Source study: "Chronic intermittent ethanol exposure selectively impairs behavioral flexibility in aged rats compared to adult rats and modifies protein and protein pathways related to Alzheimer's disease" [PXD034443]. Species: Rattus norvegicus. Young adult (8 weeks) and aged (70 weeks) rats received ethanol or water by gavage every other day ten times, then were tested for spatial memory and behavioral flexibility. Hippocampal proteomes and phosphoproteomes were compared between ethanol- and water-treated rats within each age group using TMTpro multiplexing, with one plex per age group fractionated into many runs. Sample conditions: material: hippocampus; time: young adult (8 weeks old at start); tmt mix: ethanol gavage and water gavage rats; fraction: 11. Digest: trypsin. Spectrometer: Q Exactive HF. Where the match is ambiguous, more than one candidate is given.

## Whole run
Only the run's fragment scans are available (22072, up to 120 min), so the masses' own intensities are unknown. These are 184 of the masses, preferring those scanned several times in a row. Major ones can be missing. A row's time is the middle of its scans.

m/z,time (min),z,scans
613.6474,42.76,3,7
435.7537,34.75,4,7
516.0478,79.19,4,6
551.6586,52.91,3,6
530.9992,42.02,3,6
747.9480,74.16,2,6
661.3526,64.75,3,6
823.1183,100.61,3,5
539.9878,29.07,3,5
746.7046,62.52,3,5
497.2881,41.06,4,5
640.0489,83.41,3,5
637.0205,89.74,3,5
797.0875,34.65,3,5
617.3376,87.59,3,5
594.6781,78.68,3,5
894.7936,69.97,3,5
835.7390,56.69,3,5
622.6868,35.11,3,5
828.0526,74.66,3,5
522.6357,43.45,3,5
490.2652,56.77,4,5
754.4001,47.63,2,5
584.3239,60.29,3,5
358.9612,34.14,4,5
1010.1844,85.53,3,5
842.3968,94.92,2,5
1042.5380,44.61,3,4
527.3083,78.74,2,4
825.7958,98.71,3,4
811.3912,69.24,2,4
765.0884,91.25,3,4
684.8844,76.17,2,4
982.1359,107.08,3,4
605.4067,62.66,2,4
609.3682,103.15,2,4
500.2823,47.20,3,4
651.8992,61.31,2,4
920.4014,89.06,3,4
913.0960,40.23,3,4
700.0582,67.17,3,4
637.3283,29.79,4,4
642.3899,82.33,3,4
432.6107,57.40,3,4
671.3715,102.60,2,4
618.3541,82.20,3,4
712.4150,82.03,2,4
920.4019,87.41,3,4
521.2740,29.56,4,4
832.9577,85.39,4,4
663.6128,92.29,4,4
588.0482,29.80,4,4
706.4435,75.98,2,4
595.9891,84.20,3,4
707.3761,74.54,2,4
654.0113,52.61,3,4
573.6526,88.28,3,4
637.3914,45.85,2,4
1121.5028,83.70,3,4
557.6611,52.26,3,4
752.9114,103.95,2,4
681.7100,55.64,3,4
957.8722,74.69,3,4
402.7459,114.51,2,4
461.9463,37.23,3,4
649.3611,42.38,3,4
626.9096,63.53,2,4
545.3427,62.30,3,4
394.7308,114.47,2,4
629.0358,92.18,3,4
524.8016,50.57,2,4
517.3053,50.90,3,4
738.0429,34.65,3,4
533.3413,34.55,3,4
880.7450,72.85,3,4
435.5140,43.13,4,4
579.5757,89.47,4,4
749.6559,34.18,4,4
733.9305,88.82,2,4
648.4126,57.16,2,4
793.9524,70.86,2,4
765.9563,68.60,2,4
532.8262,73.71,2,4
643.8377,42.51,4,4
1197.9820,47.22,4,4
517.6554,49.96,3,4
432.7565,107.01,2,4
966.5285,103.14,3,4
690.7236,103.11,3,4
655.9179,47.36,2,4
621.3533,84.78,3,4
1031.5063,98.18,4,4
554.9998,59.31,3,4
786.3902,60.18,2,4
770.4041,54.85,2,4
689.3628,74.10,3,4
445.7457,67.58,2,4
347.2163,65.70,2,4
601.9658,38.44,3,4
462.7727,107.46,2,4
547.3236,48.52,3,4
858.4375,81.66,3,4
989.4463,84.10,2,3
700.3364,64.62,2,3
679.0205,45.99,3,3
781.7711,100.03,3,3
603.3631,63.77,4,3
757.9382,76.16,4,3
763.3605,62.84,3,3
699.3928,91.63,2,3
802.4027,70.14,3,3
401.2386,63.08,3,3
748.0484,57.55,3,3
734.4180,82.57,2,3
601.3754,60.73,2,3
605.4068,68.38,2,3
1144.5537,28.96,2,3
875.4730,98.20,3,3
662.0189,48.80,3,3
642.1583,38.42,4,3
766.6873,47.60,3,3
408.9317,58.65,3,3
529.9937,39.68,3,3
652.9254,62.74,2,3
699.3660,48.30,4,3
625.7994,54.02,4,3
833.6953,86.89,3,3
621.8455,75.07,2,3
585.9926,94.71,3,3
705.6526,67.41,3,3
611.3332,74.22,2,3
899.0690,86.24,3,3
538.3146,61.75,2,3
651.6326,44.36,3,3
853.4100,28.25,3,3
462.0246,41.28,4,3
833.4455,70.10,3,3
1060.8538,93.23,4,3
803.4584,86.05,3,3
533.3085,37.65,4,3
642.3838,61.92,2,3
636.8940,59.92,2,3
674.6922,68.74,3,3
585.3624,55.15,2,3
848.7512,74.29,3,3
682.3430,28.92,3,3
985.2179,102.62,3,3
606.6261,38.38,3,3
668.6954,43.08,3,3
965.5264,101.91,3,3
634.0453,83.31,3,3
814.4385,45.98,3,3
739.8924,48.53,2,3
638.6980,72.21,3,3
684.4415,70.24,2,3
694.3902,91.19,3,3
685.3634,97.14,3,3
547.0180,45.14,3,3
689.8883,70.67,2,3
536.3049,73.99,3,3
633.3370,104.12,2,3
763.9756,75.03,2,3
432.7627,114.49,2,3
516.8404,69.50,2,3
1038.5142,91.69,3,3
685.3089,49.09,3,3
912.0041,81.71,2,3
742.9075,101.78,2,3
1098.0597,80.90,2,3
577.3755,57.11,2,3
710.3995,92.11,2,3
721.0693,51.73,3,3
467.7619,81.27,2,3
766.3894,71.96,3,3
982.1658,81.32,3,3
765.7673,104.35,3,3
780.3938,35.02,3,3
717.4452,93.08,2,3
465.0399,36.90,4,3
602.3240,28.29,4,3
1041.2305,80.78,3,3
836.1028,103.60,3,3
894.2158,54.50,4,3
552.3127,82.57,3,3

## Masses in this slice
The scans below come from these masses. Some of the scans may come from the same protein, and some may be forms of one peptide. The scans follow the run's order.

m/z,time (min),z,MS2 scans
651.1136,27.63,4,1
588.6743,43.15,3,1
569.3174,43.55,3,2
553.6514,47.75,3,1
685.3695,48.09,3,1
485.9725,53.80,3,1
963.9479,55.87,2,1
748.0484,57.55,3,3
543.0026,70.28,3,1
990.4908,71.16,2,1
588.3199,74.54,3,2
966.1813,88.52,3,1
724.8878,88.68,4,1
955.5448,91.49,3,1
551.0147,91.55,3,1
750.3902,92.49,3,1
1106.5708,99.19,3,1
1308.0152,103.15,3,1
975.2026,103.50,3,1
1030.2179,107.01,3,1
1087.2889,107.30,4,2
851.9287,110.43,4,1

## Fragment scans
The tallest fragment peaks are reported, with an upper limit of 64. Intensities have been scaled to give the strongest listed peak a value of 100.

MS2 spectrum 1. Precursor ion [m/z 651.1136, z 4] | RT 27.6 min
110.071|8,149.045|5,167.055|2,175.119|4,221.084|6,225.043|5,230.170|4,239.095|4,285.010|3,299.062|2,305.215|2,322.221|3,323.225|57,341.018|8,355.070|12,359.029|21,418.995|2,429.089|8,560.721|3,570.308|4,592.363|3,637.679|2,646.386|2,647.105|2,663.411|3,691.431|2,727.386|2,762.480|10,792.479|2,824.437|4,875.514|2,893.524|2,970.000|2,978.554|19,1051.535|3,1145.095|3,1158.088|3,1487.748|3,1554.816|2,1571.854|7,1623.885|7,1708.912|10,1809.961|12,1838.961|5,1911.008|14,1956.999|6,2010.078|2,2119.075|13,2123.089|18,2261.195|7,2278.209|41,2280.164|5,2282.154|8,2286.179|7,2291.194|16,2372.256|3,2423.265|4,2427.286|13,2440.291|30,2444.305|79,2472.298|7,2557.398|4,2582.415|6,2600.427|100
Peptide call: no confident match

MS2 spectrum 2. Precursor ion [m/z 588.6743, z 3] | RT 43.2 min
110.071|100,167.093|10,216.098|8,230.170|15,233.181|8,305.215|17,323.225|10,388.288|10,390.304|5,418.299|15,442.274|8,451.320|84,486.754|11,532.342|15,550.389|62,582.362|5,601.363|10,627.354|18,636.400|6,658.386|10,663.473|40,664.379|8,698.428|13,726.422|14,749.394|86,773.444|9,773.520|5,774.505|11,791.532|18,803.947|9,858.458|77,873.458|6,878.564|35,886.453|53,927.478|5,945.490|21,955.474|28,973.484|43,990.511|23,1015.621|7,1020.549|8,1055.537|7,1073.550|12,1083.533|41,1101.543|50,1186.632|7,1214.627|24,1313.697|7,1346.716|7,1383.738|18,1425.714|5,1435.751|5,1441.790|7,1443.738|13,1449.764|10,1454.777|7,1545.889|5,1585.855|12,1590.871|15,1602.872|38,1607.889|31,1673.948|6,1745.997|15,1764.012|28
Peptide call: (+304.21)-LNC(+57.02)GHSQLVK(+304.21)
Confidence: very strong
From: NFX1-type zinc finger-containing protein 1 (Znfx1, Q7TP99)
Assignments: H immonium 110.07 | b4 749.39 | y1 451.32 | a5 858.46 | y2 550.39 | b5 886.45 | b7 1101.54 | b6 973.48 | b7-H2O 1083.53 | y3 663.47 | y5 878.56 | prec 1764.01 | b6-H2O 955.47 | b8 1214.63 | a6 945.49 | y4 791.53 | intact tag 305.22 | b1 418.30 | b2 532.34 | a7 1073.55 | y4-NH3 774.51 | int SQ 216.10 | a3 664.38 | b9 1313.70 | y6 1015.62 | a8 1186.63 | y9 1346.72 | y4-H2O 773.52 | a1 390.30

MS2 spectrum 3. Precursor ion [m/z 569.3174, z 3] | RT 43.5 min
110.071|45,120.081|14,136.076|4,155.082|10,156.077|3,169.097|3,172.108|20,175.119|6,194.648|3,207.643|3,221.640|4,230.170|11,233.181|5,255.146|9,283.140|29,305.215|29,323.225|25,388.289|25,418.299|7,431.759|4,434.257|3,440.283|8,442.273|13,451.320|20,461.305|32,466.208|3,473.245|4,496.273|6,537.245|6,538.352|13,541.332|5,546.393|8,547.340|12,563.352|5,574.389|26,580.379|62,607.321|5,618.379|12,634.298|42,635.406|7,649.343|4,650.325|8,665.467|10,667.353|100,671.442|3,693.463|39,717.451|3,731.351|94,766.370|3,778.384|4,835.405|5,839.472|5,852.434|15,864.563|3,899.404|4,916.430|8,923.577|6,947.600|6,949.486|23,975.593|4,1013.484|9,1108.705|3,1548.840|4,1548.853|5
Peptide call: FK(+304.21)LPGQPPASM(+15.99)GR
Confidence: very strong
From: Rab GDP dissociation inhibitor beta (Gdi2, P50399)
Assignments: y7-CH4SO 667.35 | y7 731.35 | b2 580.38 | y6 634.30 | b3 693.46 | intact tag 305.22 | int PGQ 283.14 | y10-CH4SO 949.49 | y9-CH4SO 852.43 | F immonium 120.08 | a3 665.47 | y10 1013.48 | y9 916.43 | y1 175.12 | a6 947.60 | y5 537.25 | b2-NH3 563.35 | b6 975.59 | y9-NH3 899.40 | y5-CH4SO 473.25 | y4 466.21

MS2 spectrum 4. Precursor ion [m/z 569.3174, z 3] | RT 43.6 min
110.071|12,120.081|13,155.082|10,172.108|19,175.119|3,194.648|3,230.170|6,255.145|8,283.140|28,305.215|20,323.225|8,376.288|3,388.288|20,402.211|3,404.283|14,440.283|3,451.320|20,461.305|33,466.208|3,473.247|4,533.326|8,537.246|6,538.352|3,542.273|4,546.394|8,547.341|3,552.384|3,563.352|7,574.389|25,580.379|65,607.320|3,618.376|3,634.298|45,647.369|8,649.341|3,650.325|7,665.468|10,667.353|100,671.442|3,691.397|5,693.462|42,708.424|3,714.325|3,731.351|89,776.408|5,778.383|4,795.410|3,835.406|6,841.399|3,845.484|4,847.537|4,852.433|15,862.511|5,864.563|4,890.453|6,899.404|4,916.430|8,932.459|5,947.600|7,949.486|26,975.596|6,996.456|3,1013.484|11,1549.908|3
The same precursor as scan 3 and at about the same time. Shared peaks include scan 3's b6, y1, y4, y5, y6, y7, y9 and y10.
Peptide call: FK(+304.21)LPGQPPASM(+15.99)GR
Confidence: very strong
From: Rab GDP dissociation inhibitor beta (Gdi2, P50399)
Assignments: y7-CH4SO 667.35 | y7 731.35 | b2 580.38 | y6 634.30 | b3 693.46 | int PGQ 283.14 | y10-CH4SO 949.49 | intact tag 305.22 | y9-CH4SO 852.43 | F immonium 120.08 | y10 1013.48 | int PG 155.08 | a3 665.47 | int K(+304.21)L 546.39 | y9 916.43 | b2-NH3 563.35 | a6 947.60 | b6 975.60 | y5 537.25 | y5-CH4SO 473.25 | y9-NH3 899.40 | b5 847.54 | y4 466.21 | a2 552.38 | y1 175.12 | y8-H2O 841.40 | y7-NH3 714.33 | y10-NH3 996.46 | y4-CH4SO 402.21 | y8-CH4SO 795.41

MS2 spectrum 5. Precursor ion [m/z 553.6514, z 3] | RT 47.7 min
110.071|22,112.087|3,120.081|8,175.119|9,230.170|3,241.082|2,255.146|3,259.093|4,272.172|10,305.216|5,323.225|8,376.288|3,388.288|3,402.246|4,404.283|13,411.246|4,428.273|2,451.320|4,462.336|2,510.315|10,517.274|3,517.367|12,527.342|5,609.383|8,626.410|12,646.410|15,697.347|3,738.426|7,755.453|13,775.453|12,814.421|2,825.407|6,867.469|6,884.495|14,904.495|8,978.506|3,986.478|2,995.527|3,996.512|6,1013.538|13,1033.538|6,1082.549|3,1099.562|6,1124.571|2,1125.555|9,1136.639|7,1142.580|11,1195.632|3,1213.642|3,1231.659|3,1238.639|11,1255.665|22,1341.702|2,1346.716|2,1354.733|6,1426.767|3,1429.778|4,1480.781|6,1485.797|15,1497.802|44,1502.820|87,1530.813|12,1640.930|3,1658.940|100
Peptide call: (+304.21)-VIEEEEVVRPR
Confidence: very strong
From: NFX1-type zinc finger-containing protein 1 (Znfx1, Q7TP99)
Assignments: prec 1658.94 | y10 1255.67 | b3 646.41 | y7 884.50 | b1 404.28 | y6 755.45 | y8 1013.54 | b4 775.45 | b2 517.37 | y5 626.41 | y10-NH3 1238.64 | y9 1142.58 | y2 272.17 | y4-NH3 510.32 | y9-NH3 1125.56 | y1 175.12 | b5 904.50 | y5-NH3 609.38 | y6-NH3 738.43 | y8-NH3 996.51 | y7-NH3 867.47 | b6 1033.54 | intact tag 305.22 | y4 527.34 | y3-NH3 411.25 | R-NH3 immonium 112.09 | a1 376.29 | y2-NH3 255.15 | y8-H2O 995.53 | y3 428.27 | y9-H2O 1124.57

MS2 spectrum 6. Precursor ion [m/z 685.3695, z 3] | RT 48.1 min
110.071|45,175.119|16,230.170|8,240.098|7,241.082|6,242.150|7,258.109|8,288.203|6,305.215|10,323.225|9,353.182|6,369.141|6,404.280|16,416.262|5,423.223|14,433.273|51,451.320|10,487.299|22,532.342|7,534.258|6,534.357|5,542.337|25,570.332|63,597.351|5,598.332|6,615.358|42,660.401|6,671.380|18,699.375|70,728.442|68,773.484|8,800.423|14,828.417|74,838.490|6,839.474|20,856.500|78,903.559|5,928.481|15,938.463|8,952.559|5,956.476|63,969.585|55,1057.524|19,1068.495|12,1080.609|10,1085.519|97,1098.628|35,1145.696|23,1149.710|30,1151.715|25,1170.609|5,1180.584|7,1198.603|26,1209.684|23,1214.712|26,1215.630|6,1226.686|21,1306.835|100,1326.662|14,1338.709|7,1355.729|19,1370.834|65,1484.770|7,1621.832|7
Peptide call: (+304.21)-QHEEQELQLQAQLR
Confidence: very strong
From: Golgin subfamily A member 4 (Golga4, Q5U4E6)
Assignments: b6 1085.52 | y7 856.50 | b4 828.42 | b3 699.38 | y6 728.44 | b5 956.48 | b2 570.33 | y8 969.59 | b1 433.27 | H immonium 110.07 | y5 615.36 | y9 1098.63 | b7 1198.60 | a2 542.34 | y4 487.30 | y10 1226.69 | y7-NH3 839.47 | y11 1355.73 | a6 1057.52 | a3 671.38 | y1 175.12 | a5 928.48 | a4 800.42 | b8 1326.66 | b6-NH3 1068.50 | y9-H2O 1080.61 | intact tag 305.22 | int EQ 258.11 | b5-H2O 938.46 | int LQ 242.15 | y12 1484.77 | y13 1621.83 | y11-NH3 1338.71 | int EQ-H2O 240.10 | b7-H2O 1180.58 | b6-H2O++ 534.26 | y5-NH3 598.33 | y2 288.20 | y3 416.26 | a7 1170.61 | y8-NH3 952.56

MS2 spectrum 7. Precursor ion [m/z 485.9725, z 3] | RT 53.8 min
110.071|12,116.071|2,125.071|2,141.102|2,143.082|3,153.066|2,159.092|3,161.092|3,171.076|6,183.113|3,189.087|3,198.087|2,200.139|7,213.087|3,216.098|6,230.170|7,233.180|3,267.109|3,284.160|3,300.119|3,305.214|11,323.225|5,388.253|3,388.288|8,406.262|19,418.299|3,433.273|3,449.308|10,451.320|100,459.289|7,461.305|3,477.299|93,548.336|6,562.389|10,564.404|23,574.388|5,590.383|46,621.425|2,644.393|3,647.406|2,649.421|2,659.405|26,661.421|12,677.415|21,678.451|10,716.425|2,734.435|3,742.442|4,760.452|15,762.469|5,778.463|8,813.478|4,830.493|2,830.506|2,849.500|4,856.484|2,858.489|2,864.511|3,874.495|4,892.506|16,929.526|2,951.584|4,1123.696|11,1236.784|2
Peptide call: (+304.21)-TAISTNIK(+304.21)
Confidence: very strong
From: 5-oxoprolinase (Oplah, P97608)
Assignments: y1 451.32 | b2 477.30 | b3 590.38 | b4-H2O 659.41 | y2 564.40 | b4 677.42 | b1 406.26 | b6 892.51 | b5-H2O 760.45 | y3-NH3 661.42 | intact tag 305.21 | a2 449.31 | a3 562.39 | y3 678.45 | b5 778.46 | b2-H2O 459.29 | int TN 216.10 | int ST-H2O 171.08 | y4-NH3 762.47 | y5-NH3 849.50 | b6-H2O 874.50 | a6 864.51 | int ST-CO 161.09 | int ST 189.09 | a4 649.42 | int TN-H2O 198.09

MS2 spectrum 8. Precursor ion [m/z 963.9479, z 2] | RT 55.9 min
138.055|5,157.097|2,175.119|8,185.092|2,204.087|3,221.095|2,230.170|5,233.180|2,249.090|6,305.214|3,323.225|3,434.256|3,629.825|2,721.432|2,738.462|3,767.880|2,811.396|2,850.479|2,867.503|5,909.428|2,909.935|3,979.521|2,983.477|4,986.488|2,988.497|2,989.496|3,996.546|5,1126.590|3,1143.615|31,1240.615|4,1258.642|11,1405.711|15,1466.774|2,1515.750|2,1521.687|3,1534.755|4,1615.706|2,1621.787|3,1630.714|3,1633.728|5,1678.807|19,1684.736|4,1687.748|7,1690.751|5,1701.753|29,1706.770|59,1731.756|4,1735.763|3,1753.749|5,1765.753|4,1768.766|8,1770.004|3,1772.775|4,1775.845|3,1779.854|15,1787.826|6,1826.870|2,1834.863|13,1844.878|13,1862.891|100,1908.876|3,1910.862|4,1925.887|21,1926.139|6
Peptide call: M(+15.99)TGSEFDFEEMK(+304.21)R
Confidence: very strong
From: Rab GDP dissociation inhibitor beta (Gdi2, P50399)
Assignments: y6 1143.62 | y11 1678.81 | y8 1405.71 | y12 1779.85 | y7 1258.64 | y1 175.12 | b2 249.09 | y5 996.55 | y4 867.50 | y9 1534.76 | b12-NH3 1735.76 | y3 738.46 | y6-NH3 1126.59 | intact tag 305.21 | y10 1621.79 | y9++ 767.88 | a2 221.10 | y10++ 811.40 | y4-NH3 850.48 | y5-NH3 979.52 | y3-NH3 721.43 | y7++ 629.83 | b2-CH4SO 185.09

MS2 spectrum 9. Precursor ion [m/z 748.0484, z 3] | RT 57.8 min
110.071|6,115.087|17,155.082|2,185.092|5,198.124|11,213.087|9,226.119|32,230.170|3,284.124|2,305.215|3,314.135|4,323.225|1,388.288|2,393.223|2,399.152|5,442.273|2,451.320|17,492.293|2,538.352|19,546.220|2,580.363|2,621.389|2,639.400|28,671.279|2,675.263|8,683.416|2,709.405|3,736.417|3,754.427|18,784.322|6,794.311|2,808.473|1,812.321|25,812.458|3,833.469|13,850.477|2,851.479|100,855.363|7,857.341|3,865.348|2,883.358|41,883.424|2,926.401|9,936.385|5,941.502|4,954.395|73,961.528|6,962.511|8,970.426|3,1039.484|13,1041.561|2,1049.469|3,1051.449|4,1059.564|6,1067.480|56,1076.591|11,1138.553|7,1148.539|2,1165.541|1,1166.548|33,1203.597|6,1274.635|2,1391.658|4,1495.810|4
Peptide call: (+304.21)-HLQEEFDAC(+57.02)VEEK(+304.21)
Confidence: strong
From: Golgin subfamily A member 4 (Golga4, Q5U4E6)
Assignments: y1 451.32 | b7 1203.60 | H immonium 110.07 | b5 941.50 | y3 709.41 | intact tag 305.22 | b4 812.46 | b3 683.42 | y2 580.36 | b1 442.27 | b8 1274.64 | y4 808.47

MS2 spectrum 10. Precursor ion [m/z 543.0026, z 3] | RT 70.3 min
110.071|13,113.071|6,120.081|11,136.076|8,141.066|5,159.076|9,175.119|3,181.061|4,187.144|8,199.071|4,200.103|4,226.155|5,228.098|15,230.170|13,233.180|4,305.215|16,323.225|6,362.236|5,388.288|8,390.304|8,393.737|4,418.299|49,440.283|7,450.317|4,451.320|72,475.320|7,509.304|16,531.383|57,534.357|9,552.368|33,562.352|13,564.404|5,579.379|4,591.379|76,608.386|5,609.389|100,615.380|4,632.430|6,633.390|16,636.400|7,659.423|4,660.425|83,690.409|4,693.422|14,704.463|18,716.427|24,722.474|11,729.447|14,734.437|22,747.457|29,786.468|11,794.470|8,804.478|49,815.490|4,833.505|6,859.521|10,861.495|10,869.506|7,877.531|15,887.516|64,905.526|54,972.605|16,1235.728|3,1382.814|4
Peptide call: (+304.21)-LLESGTLGTK(+304.21)
Confidence: very strong
From: Ubiquitin-like modifier-activating enzyme 1 (Uba1, Q5U300)
Assignments: y3 609.39 | b3 660.43 | y3-H2O 591.38 | y1 451.32 | b6-H2O 887.52 | b2 531.38 | b6 905.53 | b1 418.30 | b5 804.48 | y2 552.37 | b4 747.46 | y4-H2O 704.46 | intact tag 305.22 | a6 877.53 | b4-H2O 729.45 | y4 722.47 | b5-H2O 786.47 | int GT 159.08 | y2-H2O 534.36 | a1 390.30 | a3 632.43 | int GT-H2O 141.07

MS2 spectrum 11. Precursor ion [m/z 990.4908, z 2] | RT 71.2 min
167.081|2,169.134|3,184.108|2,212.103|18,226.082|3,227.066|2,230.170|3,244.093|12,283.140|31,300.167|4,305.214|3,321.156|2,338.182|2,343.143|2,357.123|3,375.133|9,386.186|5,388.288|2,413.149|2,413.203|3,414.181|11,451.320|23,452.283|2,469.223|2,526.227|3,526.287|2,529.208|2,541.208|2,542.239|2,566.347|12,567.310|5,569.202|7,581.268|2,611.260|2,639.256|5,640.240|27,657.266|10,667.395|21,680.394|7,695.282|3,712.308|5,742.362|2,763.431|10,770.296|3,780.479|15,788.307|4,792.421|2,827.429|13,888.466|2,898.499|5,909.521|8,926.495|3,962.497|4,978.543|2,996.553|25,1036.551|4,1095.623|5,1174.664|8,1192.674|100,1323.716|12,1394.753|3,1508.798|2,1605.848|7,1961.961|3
Peptide call: QDMPNAMPVSELTDK(+304.21)
Confidence: very strong
From: ADP-ribosylation factor 5 (Arf5, P84083)
Assignments: y8 1192.67 | int PNA 283.14 | b6-NH3 640.24 | y6 996.55 | y1 451.32 | y3 667.40 | int PN 212.10 | y4 780.48 | b2 244.09 | y2 566.35 | y9 1323.72 | int MPNA 414.18 | b6 657.27 | b3 375.13 | y8-H2O 1174.66 | y5 909.52 | b5-NH3 569.20 | y12 1605.85 | b6-H2O 639.26 | y7 1095.62 | b7 788.31 | y10 1394.75 | int PVSE 413.20 | intact tag 305.21 | b2-H2O 226.08 | b7-H2O 770.30 | b3-H2O 357.12 | int PN-CO 184.11 | y6-H2O 978.54 | int MPN 343.14 | int PVSEL 526.29 | b2-NH3 227.07 | y11 1508.80

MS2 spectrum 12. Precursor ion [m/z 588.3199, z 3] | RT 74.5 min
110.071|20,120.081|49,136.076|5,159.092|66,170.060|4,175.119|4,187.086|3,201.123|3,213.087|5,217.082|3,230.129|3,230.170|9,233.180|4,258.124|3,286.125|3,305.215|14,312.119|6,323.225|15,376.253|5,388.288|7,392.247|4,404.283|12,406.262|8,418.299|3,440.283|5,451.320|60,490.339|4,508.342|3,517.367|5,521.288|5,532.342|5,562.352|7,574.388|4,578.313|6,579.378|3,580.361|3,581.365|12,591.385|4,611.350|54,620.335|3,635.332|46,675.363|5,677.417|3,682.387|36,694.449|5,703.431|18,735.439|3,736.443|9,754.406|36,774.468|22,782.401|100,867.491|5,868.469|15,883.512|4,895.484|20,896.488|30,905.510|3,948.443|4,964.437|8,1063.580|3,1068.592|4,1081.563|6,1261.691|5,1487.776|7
Peptide call: (+304.21)-SEGGFIWAC(+57.02)K(+304.21)
Confidence: very strong
From: Isocitrate dehydrogenase [NADP] cytoplasmic (Idh1, P41562)
Assignments: b5 782.40 | W immonium 159.09 | y1 451.32 | y2 611.35 | F immonium 120.08 | b4 635.33 | a5 754.41 | y3 682.39 | b6 895.48 | y4 868.47 | intact tag 305.22 | b3 578.31 | b7 1081.56 | b2 521.29 | a6 867.49 | b1 392.25 | int WA-CO 230.13 | int WA 258.12

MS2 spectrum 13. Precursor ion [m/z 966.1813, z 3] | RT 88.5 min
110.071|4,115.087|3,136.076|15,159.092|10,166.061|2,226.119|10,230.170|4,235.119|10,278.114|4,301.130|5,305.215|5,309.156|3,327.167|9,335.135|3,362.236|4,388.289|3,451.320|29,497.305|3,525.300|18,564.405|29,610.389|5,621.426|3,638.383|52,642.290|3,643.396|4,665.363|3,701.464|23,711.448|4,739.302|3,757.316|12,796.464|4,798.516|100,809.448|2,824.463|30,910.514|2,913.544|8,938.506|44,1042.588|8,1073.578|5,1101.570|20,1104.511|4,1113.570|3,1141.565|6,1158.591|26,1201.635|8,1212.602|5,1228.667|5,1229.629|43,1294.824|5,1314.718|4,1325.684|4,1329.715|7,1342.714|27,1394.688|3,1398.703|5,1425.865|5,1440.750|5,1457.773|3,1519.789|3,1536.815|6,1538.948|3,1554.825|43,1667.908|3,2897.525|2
Peptide call: (+304.21)-GYIWNYGALPQTWEDPHLK(+304.21)
Confidence: very strong
From: inorganic diphosphatase (Ppa2, D4A830)
Assignments: y4 798.52 | b3 638.38 | b5 938.51 | b8 1229.63 | y10 1554.83 | b4 824.46 | y1 451.32 | y2 564.41 | b9 1342.71 | b7 1158.59 | y3 701.46 | b6 1101.57 | b2 525.30 | Y immonium 136.08 | int PQTWED 757.32 | int PH 235.12 | W immonium 159.09 | int PQ 226.12 | int PQT 327.17 | y5 913.54 | y6 1042.59 | a8 1201.64 | y8 1329.72 | y10-H2O 1536.82 | b7-NH3 1141.57 | int WN 301.13 | b8-NH3 1212.60 | y7 1228.67 | a6 1073.58 | y9-NH3 1440.75 | a3 610.39 | intact tag 305.22 | H immonium 110.07 | b1 362.24 | int NY 278.11 | a9 1314.72 | a4 796.46 | b9-NH3 1325.68 | y8++ 665.36 | a2 497.31 | int PQT-H2O 309.16 | y11 1667.91 | y9 1457.77 | int NYG 335.14 | int PQTWE 642.29 | a5 910.51

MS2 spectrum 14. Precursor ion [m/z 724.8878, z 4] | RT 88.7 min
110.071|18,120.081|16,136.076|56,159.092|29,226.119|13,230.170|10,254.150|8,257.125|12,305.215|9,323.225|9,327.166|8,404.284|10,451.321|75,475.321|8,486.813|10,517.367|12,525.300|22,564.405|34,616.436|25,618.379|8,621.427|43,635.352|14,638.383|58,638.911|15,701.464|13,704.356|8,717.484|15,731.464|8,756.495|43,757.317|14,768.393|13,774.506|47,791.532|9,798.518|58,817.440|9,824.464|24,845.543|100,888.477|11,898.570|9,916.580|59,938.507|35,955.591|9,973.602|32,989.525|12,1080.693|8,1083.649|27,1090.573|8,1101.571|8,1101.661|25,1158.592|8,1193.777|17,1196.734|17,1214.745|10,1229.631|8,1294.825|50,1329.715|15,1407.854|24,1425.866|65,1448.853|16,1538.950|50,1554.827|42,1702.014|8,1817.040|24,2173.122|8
The same neutral mass as scan 13, in a different charge state and at about the same time. Recurring here: that scan's b7, b8, y1, y2, y3, y4, y8 and y10.
Peptide call: (+304.21)-GYIWNYGALPQTWEDPHLK(+304.21)
Confidence: very strong
From: inorganic diphosphatase (Ppa2, D4A830)
Assignments: y1 451.32 | y4 798.52 | b3 638.38 | Y immonium 136.08 | y10 1554.83 | b5 938.51 | y2 564.41 | W immonium 159.09 | b4 824.46 | b2 525.30 | H immonium 110.07 | y8 1329.72 | int PQTWED 757.32 | y3 701.46 | intact tag 305.22 | b6 1101.57 | b8 1229.63 | b7 1158.59 | int PQT 327.17
Likely co-fragmented peptide: (+304.21)-K(+304.21)IETITMIYDC(+57.02)EGLGLK(+304.21)/4 at m/z 724.91, with y3 621.43 | y5 791.53 | b4 1080.69 | b5 1193.78 | b6 1294.83 | b7 1425.87 | b8 1538.95 | b9 1702.01 | b10 1817.04

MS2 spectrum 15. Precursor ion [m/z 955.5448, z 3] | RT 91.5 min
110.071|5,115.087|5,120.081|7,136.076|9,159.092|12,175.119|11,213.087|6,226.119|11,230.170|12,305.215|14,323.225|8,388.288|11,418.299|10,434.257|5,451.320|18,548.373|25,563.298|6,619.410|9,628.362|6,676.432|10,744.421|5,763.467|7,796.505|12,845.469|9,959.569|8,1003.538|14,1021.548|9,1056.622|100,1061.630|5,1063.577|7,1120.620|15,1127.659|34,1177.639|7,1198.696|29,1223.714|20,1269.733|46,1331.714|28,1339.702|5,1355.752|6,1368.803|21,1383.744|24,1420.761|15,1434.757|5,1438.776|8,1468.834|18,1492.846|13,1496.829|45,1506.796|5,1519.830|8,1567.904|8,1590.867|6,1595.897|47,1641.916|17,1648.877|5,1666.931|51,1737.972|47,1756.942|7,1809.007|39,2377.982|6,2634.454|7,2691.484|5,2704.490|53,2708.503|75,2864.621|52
Peptide call: (+304.21)-EELK(+304.21)DC(+57.02)LVAAAPYGGPIALLR
Confidence: very strong
From: Vacuolar protein sorting-associated protein 16 homolog (Vps16, A6HQ90)
Assignments: y10 1056.62 | prec 2864.62 | b9 1666.93 | b10 1737.97 | b8 1595.90 | y13 1269.73 | b7 1496.83 | b11 1809.01 | y11 1127.66 | y12 1198.70 | b6 1383.74 | y14 1368.80 | b5 1223.71 | a7 1468.83 | y16 1641.92 | intact tag 305.22 | y8 796.51 | y1 175.12 | Y immonium 136.08 | a8 1567.90 | y9 959.57 | y17 1756.94 | b14++ 1063.58 | b2 563.30 | a6 1355.75 | b1 434.26

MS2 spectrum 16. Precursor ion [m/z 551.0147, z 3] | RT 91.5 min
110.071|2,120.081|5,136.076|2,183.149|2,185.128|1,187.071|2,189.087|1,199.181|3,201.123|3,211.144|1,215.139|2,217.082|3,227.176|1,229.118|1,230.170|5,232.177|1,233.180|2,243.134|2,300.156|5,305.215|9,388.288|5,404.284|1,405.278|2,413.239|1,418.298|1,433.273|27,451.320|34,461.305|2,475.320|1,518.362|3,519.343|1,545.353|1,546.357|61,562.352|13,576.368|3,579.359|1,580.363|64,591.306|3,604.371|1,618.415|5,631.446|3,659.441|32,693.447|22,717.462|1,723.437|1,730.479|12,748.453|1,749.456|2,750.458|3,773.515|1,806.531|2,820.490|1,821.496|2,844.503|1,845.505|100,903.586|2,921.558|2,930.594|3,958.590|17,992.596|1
Peptide call: (+304.21)-QLLADLIEK(+304.21)
Confidence: very strong
From: Plexin-A3 (Plxna3, D3ZPX4)
Assignments: b5 845.51 | y2 580.36 | b2 546.36 | y1 451.32 | b3 659.44 | b1 433.27 | y3 693.45 | b6 958.59 | y2-H2O 562.35 | b4 730.48 | intact tag 305.22 | int LAD 300.16 | a6 930.59 | int DL-CO 201.12 | int LL-CO 199.18 | a3 631.45 | a2 518.36 | y4 806.53 | int IE-CO 215.14 | y5 921.56 | int IE 243.13 | a1 405.28 | int AD 187.07 | int LL 227.18 | int LA 185.13 | int DL 229.12 | int LLAD 413.24 | y6 992.60

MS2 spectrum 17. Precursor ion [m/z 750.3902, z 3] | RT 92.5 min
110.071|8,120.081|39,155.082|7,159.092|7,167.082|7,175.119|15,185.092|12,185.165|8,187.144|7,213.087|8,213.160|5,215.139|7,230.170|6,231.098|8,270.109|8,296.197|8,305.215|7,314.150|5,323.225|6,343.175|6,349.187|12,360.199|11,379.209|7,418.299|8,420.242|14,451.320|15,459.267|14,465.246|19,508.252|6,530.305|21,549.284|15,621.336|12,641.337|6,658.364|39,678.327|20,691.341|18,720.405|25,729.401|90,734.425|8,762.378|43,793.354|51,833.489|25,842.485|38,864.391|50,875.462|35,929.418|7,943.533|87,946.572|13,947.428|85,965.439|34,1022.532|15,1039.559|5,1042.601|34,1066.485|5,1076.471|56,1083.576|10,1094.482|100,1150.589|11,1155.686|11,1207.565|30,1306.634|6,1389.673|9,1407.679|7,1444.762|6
Peptide call: (+304.21)-N(+0.98)EEDATELVTLAQAVNAR
Confidence: very strong
From: Ubiquitin-like modifier-activating enzyme 1 (Uba1, Q5U300)
Assignments: b7 1094.48 | y7 729.40 | y9 943.53 | b6-H2O 947.43 | b7-H2O 1076.47 | b4 793.35 | b5 864.39 | y6 658.36 | y8 842.49 | y10 1042.60 | b6 965.44 | b8 1207.57 | y5 530.31 | b3 678.33 | y1 175.12 | b2 549.28 | b1 420.24 | y4 459.27 | y3 360.20 | y11 1155.69 | b10-H2O 1389.67 | int TE-H2O 213.09 | int TE 231.10 | int LV-CO 185.17 | int TL 215.14 | int TL-CO 187.14 | b10 1407.68 | intact tag 305.22 | y3-NH3 343.18 | b9 1306.63 | y6-NH3 641.34 | a7 1066.49 | int LV 213.16

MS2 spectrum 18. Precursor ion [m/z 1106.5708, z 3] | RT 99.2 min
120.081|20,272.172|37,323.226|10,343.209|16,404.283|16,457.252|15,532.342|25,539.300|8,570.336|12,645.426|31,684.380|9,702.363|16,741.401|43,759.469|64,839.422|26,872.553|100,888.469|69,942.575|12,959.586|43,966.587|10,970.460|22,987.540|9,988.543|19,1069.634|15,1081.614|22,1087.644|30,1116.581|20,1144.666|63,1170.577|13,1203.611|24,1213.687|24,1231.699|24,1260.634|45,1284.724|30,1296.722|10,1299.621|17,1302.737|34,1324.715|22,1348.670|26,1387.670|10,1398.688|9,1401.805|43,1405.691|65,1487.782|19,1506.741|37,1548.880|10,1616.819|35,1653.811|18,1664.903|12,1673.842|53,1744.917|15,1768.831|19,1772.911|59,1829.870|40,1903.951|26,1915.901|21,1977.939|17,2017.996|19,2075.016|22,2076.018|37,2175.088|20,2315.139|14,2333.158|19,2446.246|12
Peptide call: (+304.21)-VQINLSQGSAVFDFTGSGSEVFGNLNAPR via the M+2 peak
Confidence: very strong
From: 5-oxoprolinase (Oplah, P97608)
Assignments: b5 872.55 | y8 888.47 | b4 759.47 | b8 1144.67 | y12 1260.63 | b11 1401.81 | b6 959.59 | y7 741.40 | y2 272.17 | b10 1302.74 | b3 645.43 | b7 1087.64 | b10-H2O 1284.72 | b2 532.34 | b9-H2O 1213.69 | b9 1231.70 | y11 1203.61 | y10 1116.58 | F immonium 120.08 | y9 isotope 988.54 | b1 404.28 | y3 343.21 | b7-H2O 1069.63 | y4 457.25 | y5 570.34 | b12 1548.88 | y14-NH3 1387.67 | y9 987.54 | y6 684.38

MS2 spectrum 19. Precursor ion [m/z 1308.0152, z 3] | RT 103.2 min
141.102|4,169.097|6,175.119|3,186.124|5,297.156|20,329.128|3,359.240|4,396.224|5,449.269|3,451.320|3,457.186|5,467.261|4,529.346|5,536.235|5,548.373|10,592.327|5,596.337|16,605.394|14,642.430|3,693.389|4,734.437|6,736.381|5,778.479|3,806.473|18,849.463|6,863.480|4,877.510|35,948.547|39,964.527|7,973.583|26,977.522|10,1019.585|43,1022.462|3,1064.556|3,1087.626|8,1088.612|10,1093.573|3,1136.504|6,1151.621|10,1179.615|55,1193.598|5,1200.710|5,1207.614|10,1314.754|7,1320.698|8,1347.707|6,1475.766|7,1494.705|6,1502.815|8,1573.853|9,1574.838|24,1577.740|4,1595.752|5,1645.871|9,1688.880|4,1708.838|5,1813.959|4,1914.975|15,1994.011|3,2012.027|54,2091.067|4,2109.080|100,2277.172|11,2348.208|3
Peptide call: (+304.21)-GSFPLAAAC(+57.02)PAQVAPAPPPEDAGMNLNPSFLGIALR
Confidence: very strong
From: Polyisoprenoid diphosphate/phosphate phosphohydrolase PLPP6 (Plpp6, Q66H88)
Assignments: y20 2109.08 | b9 1179.62 | y19 2012.03 | b8 1019.59 | b7 948.55 | b6 877.51 | y9 973.58 | b13 1574.84 | int PAQ 297.16 | b5 806.47 | b3 596.34 | y18 1914.98 | y22 2277.17 | a9 1151.62 | y15 1573.85 | b14 1645.87 | y14 1502.82 | y10 1087.63 | b12 1475.77 | y12 1314.75 | b11 1347.71 | int PA 169.10 | int PAQV 396.22 | y11 1200.71 | y5 529.35 | int PPPED 536.24 | int C(+57.02)PAQ 457.19 | y20-H2O 2091.07 | b16 1813.96 | y3 359.24 | int PA-CO 141.10 | b4 693.39 | int PAQVA 467.26 | y16 1688.88 | y1 175.12 | int AC(+57.02)P 329.13 | y6 642.43 | y23 2348.21 | y19-H2O 1994.01 | b2 449.27 | a5 778.48
Likely co-fragmented peptide: (+304.21)-ATDGSLQSEDWTLNM(+15.99)EIC(+57.02)DIINETEEGPK(+304.21)/3 at m/z 1307.30, with y1 451.32 | y2 548.37 | b3 592.33 | y3 605.39 | y4 734.44 | b5 736.38 | b6 849.46 | y5 863.48 | y6 964.53 | b7 977.52 | b8 1064.56 | y7 1093.57 | b9 1193.60 | y8 1207.61 | y9 1320.70 | b11 1494.71 | b12 1595.75 | b13 1708.84

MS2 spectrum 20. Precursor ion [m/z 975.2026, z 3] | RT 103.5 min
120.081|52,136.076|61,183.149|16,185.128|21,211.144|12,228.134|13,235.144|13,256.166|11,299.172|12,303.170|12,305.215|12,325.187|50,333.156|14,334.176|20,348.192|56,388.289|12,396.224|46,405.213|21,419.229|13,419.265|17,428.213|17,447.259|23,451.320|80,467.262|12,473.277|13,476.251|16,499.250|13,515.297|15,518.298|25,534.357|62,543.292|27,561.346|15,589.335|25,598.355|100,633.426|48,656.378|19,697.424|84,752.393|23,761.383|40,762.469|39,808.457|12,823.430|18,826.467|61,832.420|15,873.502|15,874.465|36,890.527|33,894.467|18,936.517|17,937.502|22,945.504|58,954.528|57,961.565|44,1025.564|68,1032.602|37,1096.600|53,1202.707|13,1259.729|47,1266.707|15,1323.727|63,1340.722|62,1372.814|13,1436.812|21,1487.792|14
Peptide call: LAYVAAGDLAPINAFIGGLAAQEVM(+15.99)K(+304.21)
Confidence: very strong
From: Ubiquitin-like modifier-activating enzyme 1 (Uba1, Q5U300)
Assignments: y2 598.36 | y3 697.42 | y1 451.32 | y6 1025.56 | y10 1323.73 | y2-CH4SO 534.36 | b14 1340.72 | Y immonium 136.08 | y4 826.47 | b10 945.50 | y5 954.53 | b3 348.19 | y7 1096.60 | F immonium 120.08 | int PIN 325.19 | y3-CH4SO 633.43 | y10-CH4SO 1259.73 | int APIN 396.22 | y6-CH4SO 961.57 | b8 761.38 | y4-CH4SO 762.47 | y7-CH4SO 1032.60 | b9 874.47 | y5-CH4SO 890.53 | int PINAF 543.29 | b6 589.34 | b5 518.30 | b4 447.26 | y5-NH3 937.50 | int AYVA 405.21 | y11 1436.81 | b2 185.13 | int AYV 334.18 | int PINAFI 656.38 | a4 419.27 | y5-H2O 936.52 | int AQEV 428.21 | int PI-CO 183.15 | y9 1266.71 | b15 1487.79 | int NAF 333.16 | y9-CH4SO 1202.71 | int IN 228.13 | y11-CH4SO 1372.81 | int INA 299.17 | y4-H2O 808.46 | intact tag 305.22 | int PI 211.14 | int LAA 256.17

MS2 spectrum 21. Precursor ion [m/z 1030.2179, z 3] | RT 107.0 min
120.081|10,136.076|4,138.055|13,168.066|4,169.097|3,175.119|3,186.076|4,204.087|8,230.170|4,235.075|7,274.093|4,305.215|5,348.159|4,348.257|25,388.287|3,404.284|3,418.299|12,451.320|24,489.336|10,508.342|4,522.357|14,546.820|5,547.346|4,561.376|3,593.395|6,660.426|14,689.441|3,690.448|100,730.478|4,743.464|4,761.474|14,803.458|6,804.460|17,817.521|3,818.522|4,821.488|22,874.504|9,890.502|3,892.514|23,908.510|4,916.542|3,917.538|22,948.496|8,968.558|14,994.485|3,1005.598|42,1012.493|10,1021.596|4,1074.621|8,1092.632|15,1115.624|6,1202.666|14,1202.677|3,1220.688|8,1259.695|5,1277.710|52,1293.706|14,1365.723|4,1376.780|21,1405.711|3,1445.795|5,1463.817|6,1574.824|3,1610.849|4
Peptide call: (+304.21)-LEITMLSQGVSM(+15.99)LYSFFMPAAK(+304.21)
Confidence: very strong
From: Ubiquitin-like modifier-activating enzyme 1 (Uba1, Q5U300)
Assignments: y4 690.45 | b9 1277.71 | b6 1005.60 | y1 451.32 | b5 892.51 | y5 821.49 | b10 1376.78 | y5-NH3 804.46 | b7 1092.63 | y2 522.36 | b3 660.43 | b4 761.47 | y8 1202.67 | y6 968.56 | b1 418.30 | F immonium 120.08 | b5-H2O 874.50 | b7-H2O 1074.62 | b8 1220.69 | int SM(+15.99) 235.08 | y3 593.40 | y7 1115.62 | b11 1463.82 | intact tag 305.22 | b9-H2O 1259.70 | b11-H2O 1445.80 | b2 547.35 | int SM(+15.99)L 348.16 | y9 1365.72 | Y immonium 136.08 | b4-H2O 743.46 | b12 1610.85 | b8-H2O 1202.68 | int PA 169.10

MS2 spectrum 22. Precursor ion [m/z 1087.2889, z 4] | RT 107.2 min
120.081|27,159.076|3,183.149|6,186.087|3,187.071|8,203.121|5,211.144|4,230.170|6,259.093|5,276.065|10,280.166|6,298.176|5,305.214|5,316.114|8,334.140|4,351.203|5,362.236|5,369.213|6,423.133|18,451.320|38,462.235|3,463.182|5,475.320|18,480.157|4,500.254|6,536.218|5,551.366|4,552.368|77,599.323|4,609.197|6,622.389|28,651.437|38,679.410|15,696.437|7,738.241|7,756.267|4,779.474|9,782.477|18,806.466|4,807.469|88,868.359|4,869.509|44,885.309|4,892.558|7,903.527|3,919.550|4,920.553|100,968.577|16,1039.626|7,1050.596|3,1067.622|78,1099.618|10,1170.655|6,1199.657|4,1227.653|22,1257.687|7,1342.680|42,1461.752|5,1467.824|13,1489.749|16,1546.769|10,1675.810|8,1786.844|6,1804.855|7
Peptide call: (+304.21)-GLFGQLFC(+57.02)DFGEEMVLTDSNGEQPLSAMVSMVTK(+304.21)
Confidence: very strong
From: Ubiquitin-like modifier-activating enzyme 1 (Uba1, Q5U300)
Assignments: b6 920.55 | b5 807.47 | b7 1067.62 | y2 552.37 | y5 869.51 | b9 1342.68 | y3 651.44 | y1 451.32 | b3 622.39 | F immonium 120.08 | b8 1227.65 | b2 475.32 | int FC(+57.02)D 423.13 | y4 782.48 | y6 968.58 | b10 1489.75 | b4 679.41 | y11 1467.82 | b11 1546.77 | y7 1099.62 | int C(+57.02)D 276.07 | a5 779.47 | int GE 187.07 | int GEE 316.11 | b12 1675.81 | a6 892.56 | y9 1257.69 | b13 1804.86 | a7 1039.63 | int PLSAM 500.25 | int PLS-H2O 280.17 | y8 1170.66 | int PL-CO 183.15 | int PLSA 369.21 | b13-H2O 1786.84 | b1 362.24 | int EE 259.09 | int PLS 298.18 | int FGEE 463.18 | a10 1461.75 | int LFC(+57.02)D 536.22 | intact tag 305.21 | int FGE 334.14 | int PLSAMV 599.32 | a8 1199.66 | int C(+57.02)DFG 480.16 | int PL 211.14 | b7-NH3 1050.60 | int GQ 186.09 | int SA 159.08 | b6-NH3 903.53

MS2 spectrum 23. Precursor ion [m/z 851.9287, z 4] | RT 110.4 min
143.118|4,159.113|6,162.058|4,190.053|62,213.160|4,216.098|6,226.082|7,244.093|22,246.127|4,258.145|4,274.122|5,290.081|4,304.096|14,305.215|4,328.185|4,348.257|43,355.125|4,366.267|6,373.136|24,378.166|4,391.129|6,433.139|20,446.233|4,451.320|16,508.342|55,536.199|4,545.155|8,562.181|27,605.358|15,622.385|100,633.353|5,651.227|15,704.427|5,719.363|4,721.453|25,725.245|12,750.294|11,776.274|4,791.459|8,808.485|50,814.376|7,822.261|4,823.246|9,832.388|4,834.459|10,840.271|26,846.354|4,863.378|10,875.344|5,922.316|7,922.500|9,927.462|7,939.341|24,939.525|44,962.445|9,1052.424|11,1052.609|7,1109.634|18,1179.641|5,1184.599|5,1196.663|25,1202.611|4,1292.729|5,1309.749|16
Peptide call: (+42.01)-M(+15.99)NEEYDVIVLGTGLTEC(+57.02)ILSGIMSVNGK(+304.21)
Confidence: very strong
From: Rab GDP dissociation inhibitor beta (Gdi2, P50399)
Assignments: y3 622.39 | b1 190.05 | y2 508.34 | y5 808.49 | y6 939.53 | b4 562.18 | b6 840.27 | y9 1196.66 | y4 721.45 | b7 939.34 | int NEE 373.14 | int NE 244.09 | b3 433.14 | y8 1109.63 | y10 1309.75 | y1 451.32 | y3-NH3 605.36 | b2 304.10 | b5 725.25 | b8 1052.42 | y6-NH3 922.50 | b6-NH3 823.25 | y5-NH3 791.46 | b4-NH3 545.16 | b7-NH3 922.32 | int NE-H2O 226.08 | y7 1052.61 | int TEC(+57.02) 391.13 | int GTG 216.10 | b7-CH4SO 875.34 | y9-NH3 1179.64 | y4-NH3 704.43 | y10-NH3 1292.73 | int C(+57.02)I 274.12 | int NEE-H2O 355.13 | a1 162.06 | int YDV 378.17 | int LSG 258.15 | int EC(+57.02) 290.08 | b6-CH4SO 776.27 | b6-H2O 822.26 | int VI 213.16 | int NEEY 536.20 | int C(+57.02)I-CO 246.13 | int DVI 328.19 | intact tag 305.22

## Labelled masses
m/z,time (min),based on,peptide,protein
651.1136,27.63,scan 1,not assigned,-
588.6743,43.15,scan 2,(+304.21)-LNC(+57.02)GHSQLVK(+304.21),Znfx1
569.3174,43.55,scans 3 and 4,FK(+304.21)LPGQPPASM(+15.99)GR,Gdi2
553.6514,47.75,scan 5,(+304.21)-VIEEEEVVRPR,Znfx1
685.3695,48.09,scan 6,(+304.21)-QHEEQELQLQAQLR,Golga4
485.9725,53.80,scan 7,(+304.21)-TAISTNIK(+304.21),Oplah
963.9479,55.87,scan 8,M(+15.99)TGSEFDFEEMK(+304.21)R,Gdi2
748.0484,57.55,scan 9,(+304.21)-HLQEEFDAC(+57.02)VEEK(+304.21),Golga4
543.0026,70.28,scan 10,(+304.21)-LLESGTLGTK(+304.21),Uba1
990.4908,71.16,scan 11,QDMPNAMPVSELTDK(+304.21),Arf5
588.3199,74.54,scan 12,(+304.21)-SEGGFIWAC(+57.02)K(+304.21),Idh1
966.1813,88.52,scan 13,(+304.21)-GYIWNYGALPQTWEDPHLK(+304.21),Ppa2
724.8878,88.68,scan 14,(+304.21)-GYIWNYGALPQTWEDPHLK(+304.21),Ppa2
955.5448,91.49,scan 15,(+304.21)-EELK(+304.21)DC(+57.02)LVAAAPYGGPIALLR,Vps16
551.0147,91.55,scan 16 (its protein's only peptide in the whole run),(+304.21)-QLLADLIEK(+304.21),Plxna3 (rests on one peptide)
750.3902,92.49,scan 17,(+304.21)-N(+0.98)EEDATELVTLAQAVNAR,Uba1
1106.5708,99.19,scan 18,(+304.21)-VQINLSQGSAVFDFTGSGSEVFGNLNAPR via the M+2 peak,Oplah
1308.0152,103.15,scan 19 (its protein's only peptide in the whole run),(+304.21)-GSFPLAAAC(+57.02)PAQVAPAPPPEDAGMNLNPSFLGIALR,Plpp6 (rests on one peptide)
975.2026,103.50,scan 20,LAYVAAGDLAPINAFIGGLAAQEVM(+15.99)K(+304.21),Uba1
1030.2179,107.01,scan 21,(+304.21)-LEITMLSQGVSM(+15.99)LYSFFMPAAK(+304.21),Uba1
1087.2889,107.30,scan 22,(+304.21)-GLFGQLFC(+57.02)DFGEEMVLTDSNGEQPLSAMVSMVTK(+304.21),Uba1
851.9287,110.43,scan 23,(+42.01)-M(+15.99)NEEYDVIVLGTGLTEC(+57.02)ILSGIMSVNGK(+304.21),Gdi2

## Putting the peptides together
- Scans 2 and 5: 2 peptides of NFX1-type zinc finger-containing protein 1 (Znfx1, Q7TP99). These scans cover residues 941-951 and 1510-1519 of its 2018 residues.
- Scans 3, 4, 8 and 23: 3 peptides of Rab GDP dissociation inhibitor beta (Gdi2, P50399). These scans cover residues 1-28, 56-68 and 424-436 of its 445 residues.
- Scans 6 and 9: 2 peptides of Golgin subfamily A member 4 (Golga4, Q5U4E6). These scans cover residues 237-249 and 1443-1456 of its 2259 residues.
- Scans 7 and 18: 2 peptides of 5-oxoprolinase (Oplah, P97608). These scans cover residues 759-766 and 1000-1028 of its 1288 residues.
- Scans 10, 17, 20, 21 and 22: 5 peptides of Ubiquitin-like modifier-activating enzyme 1 (Uba1, Q5U300). These scans cover residues 193-226, 351-368, 386-411, 595-604 and 985-1006 of its 1058 residues.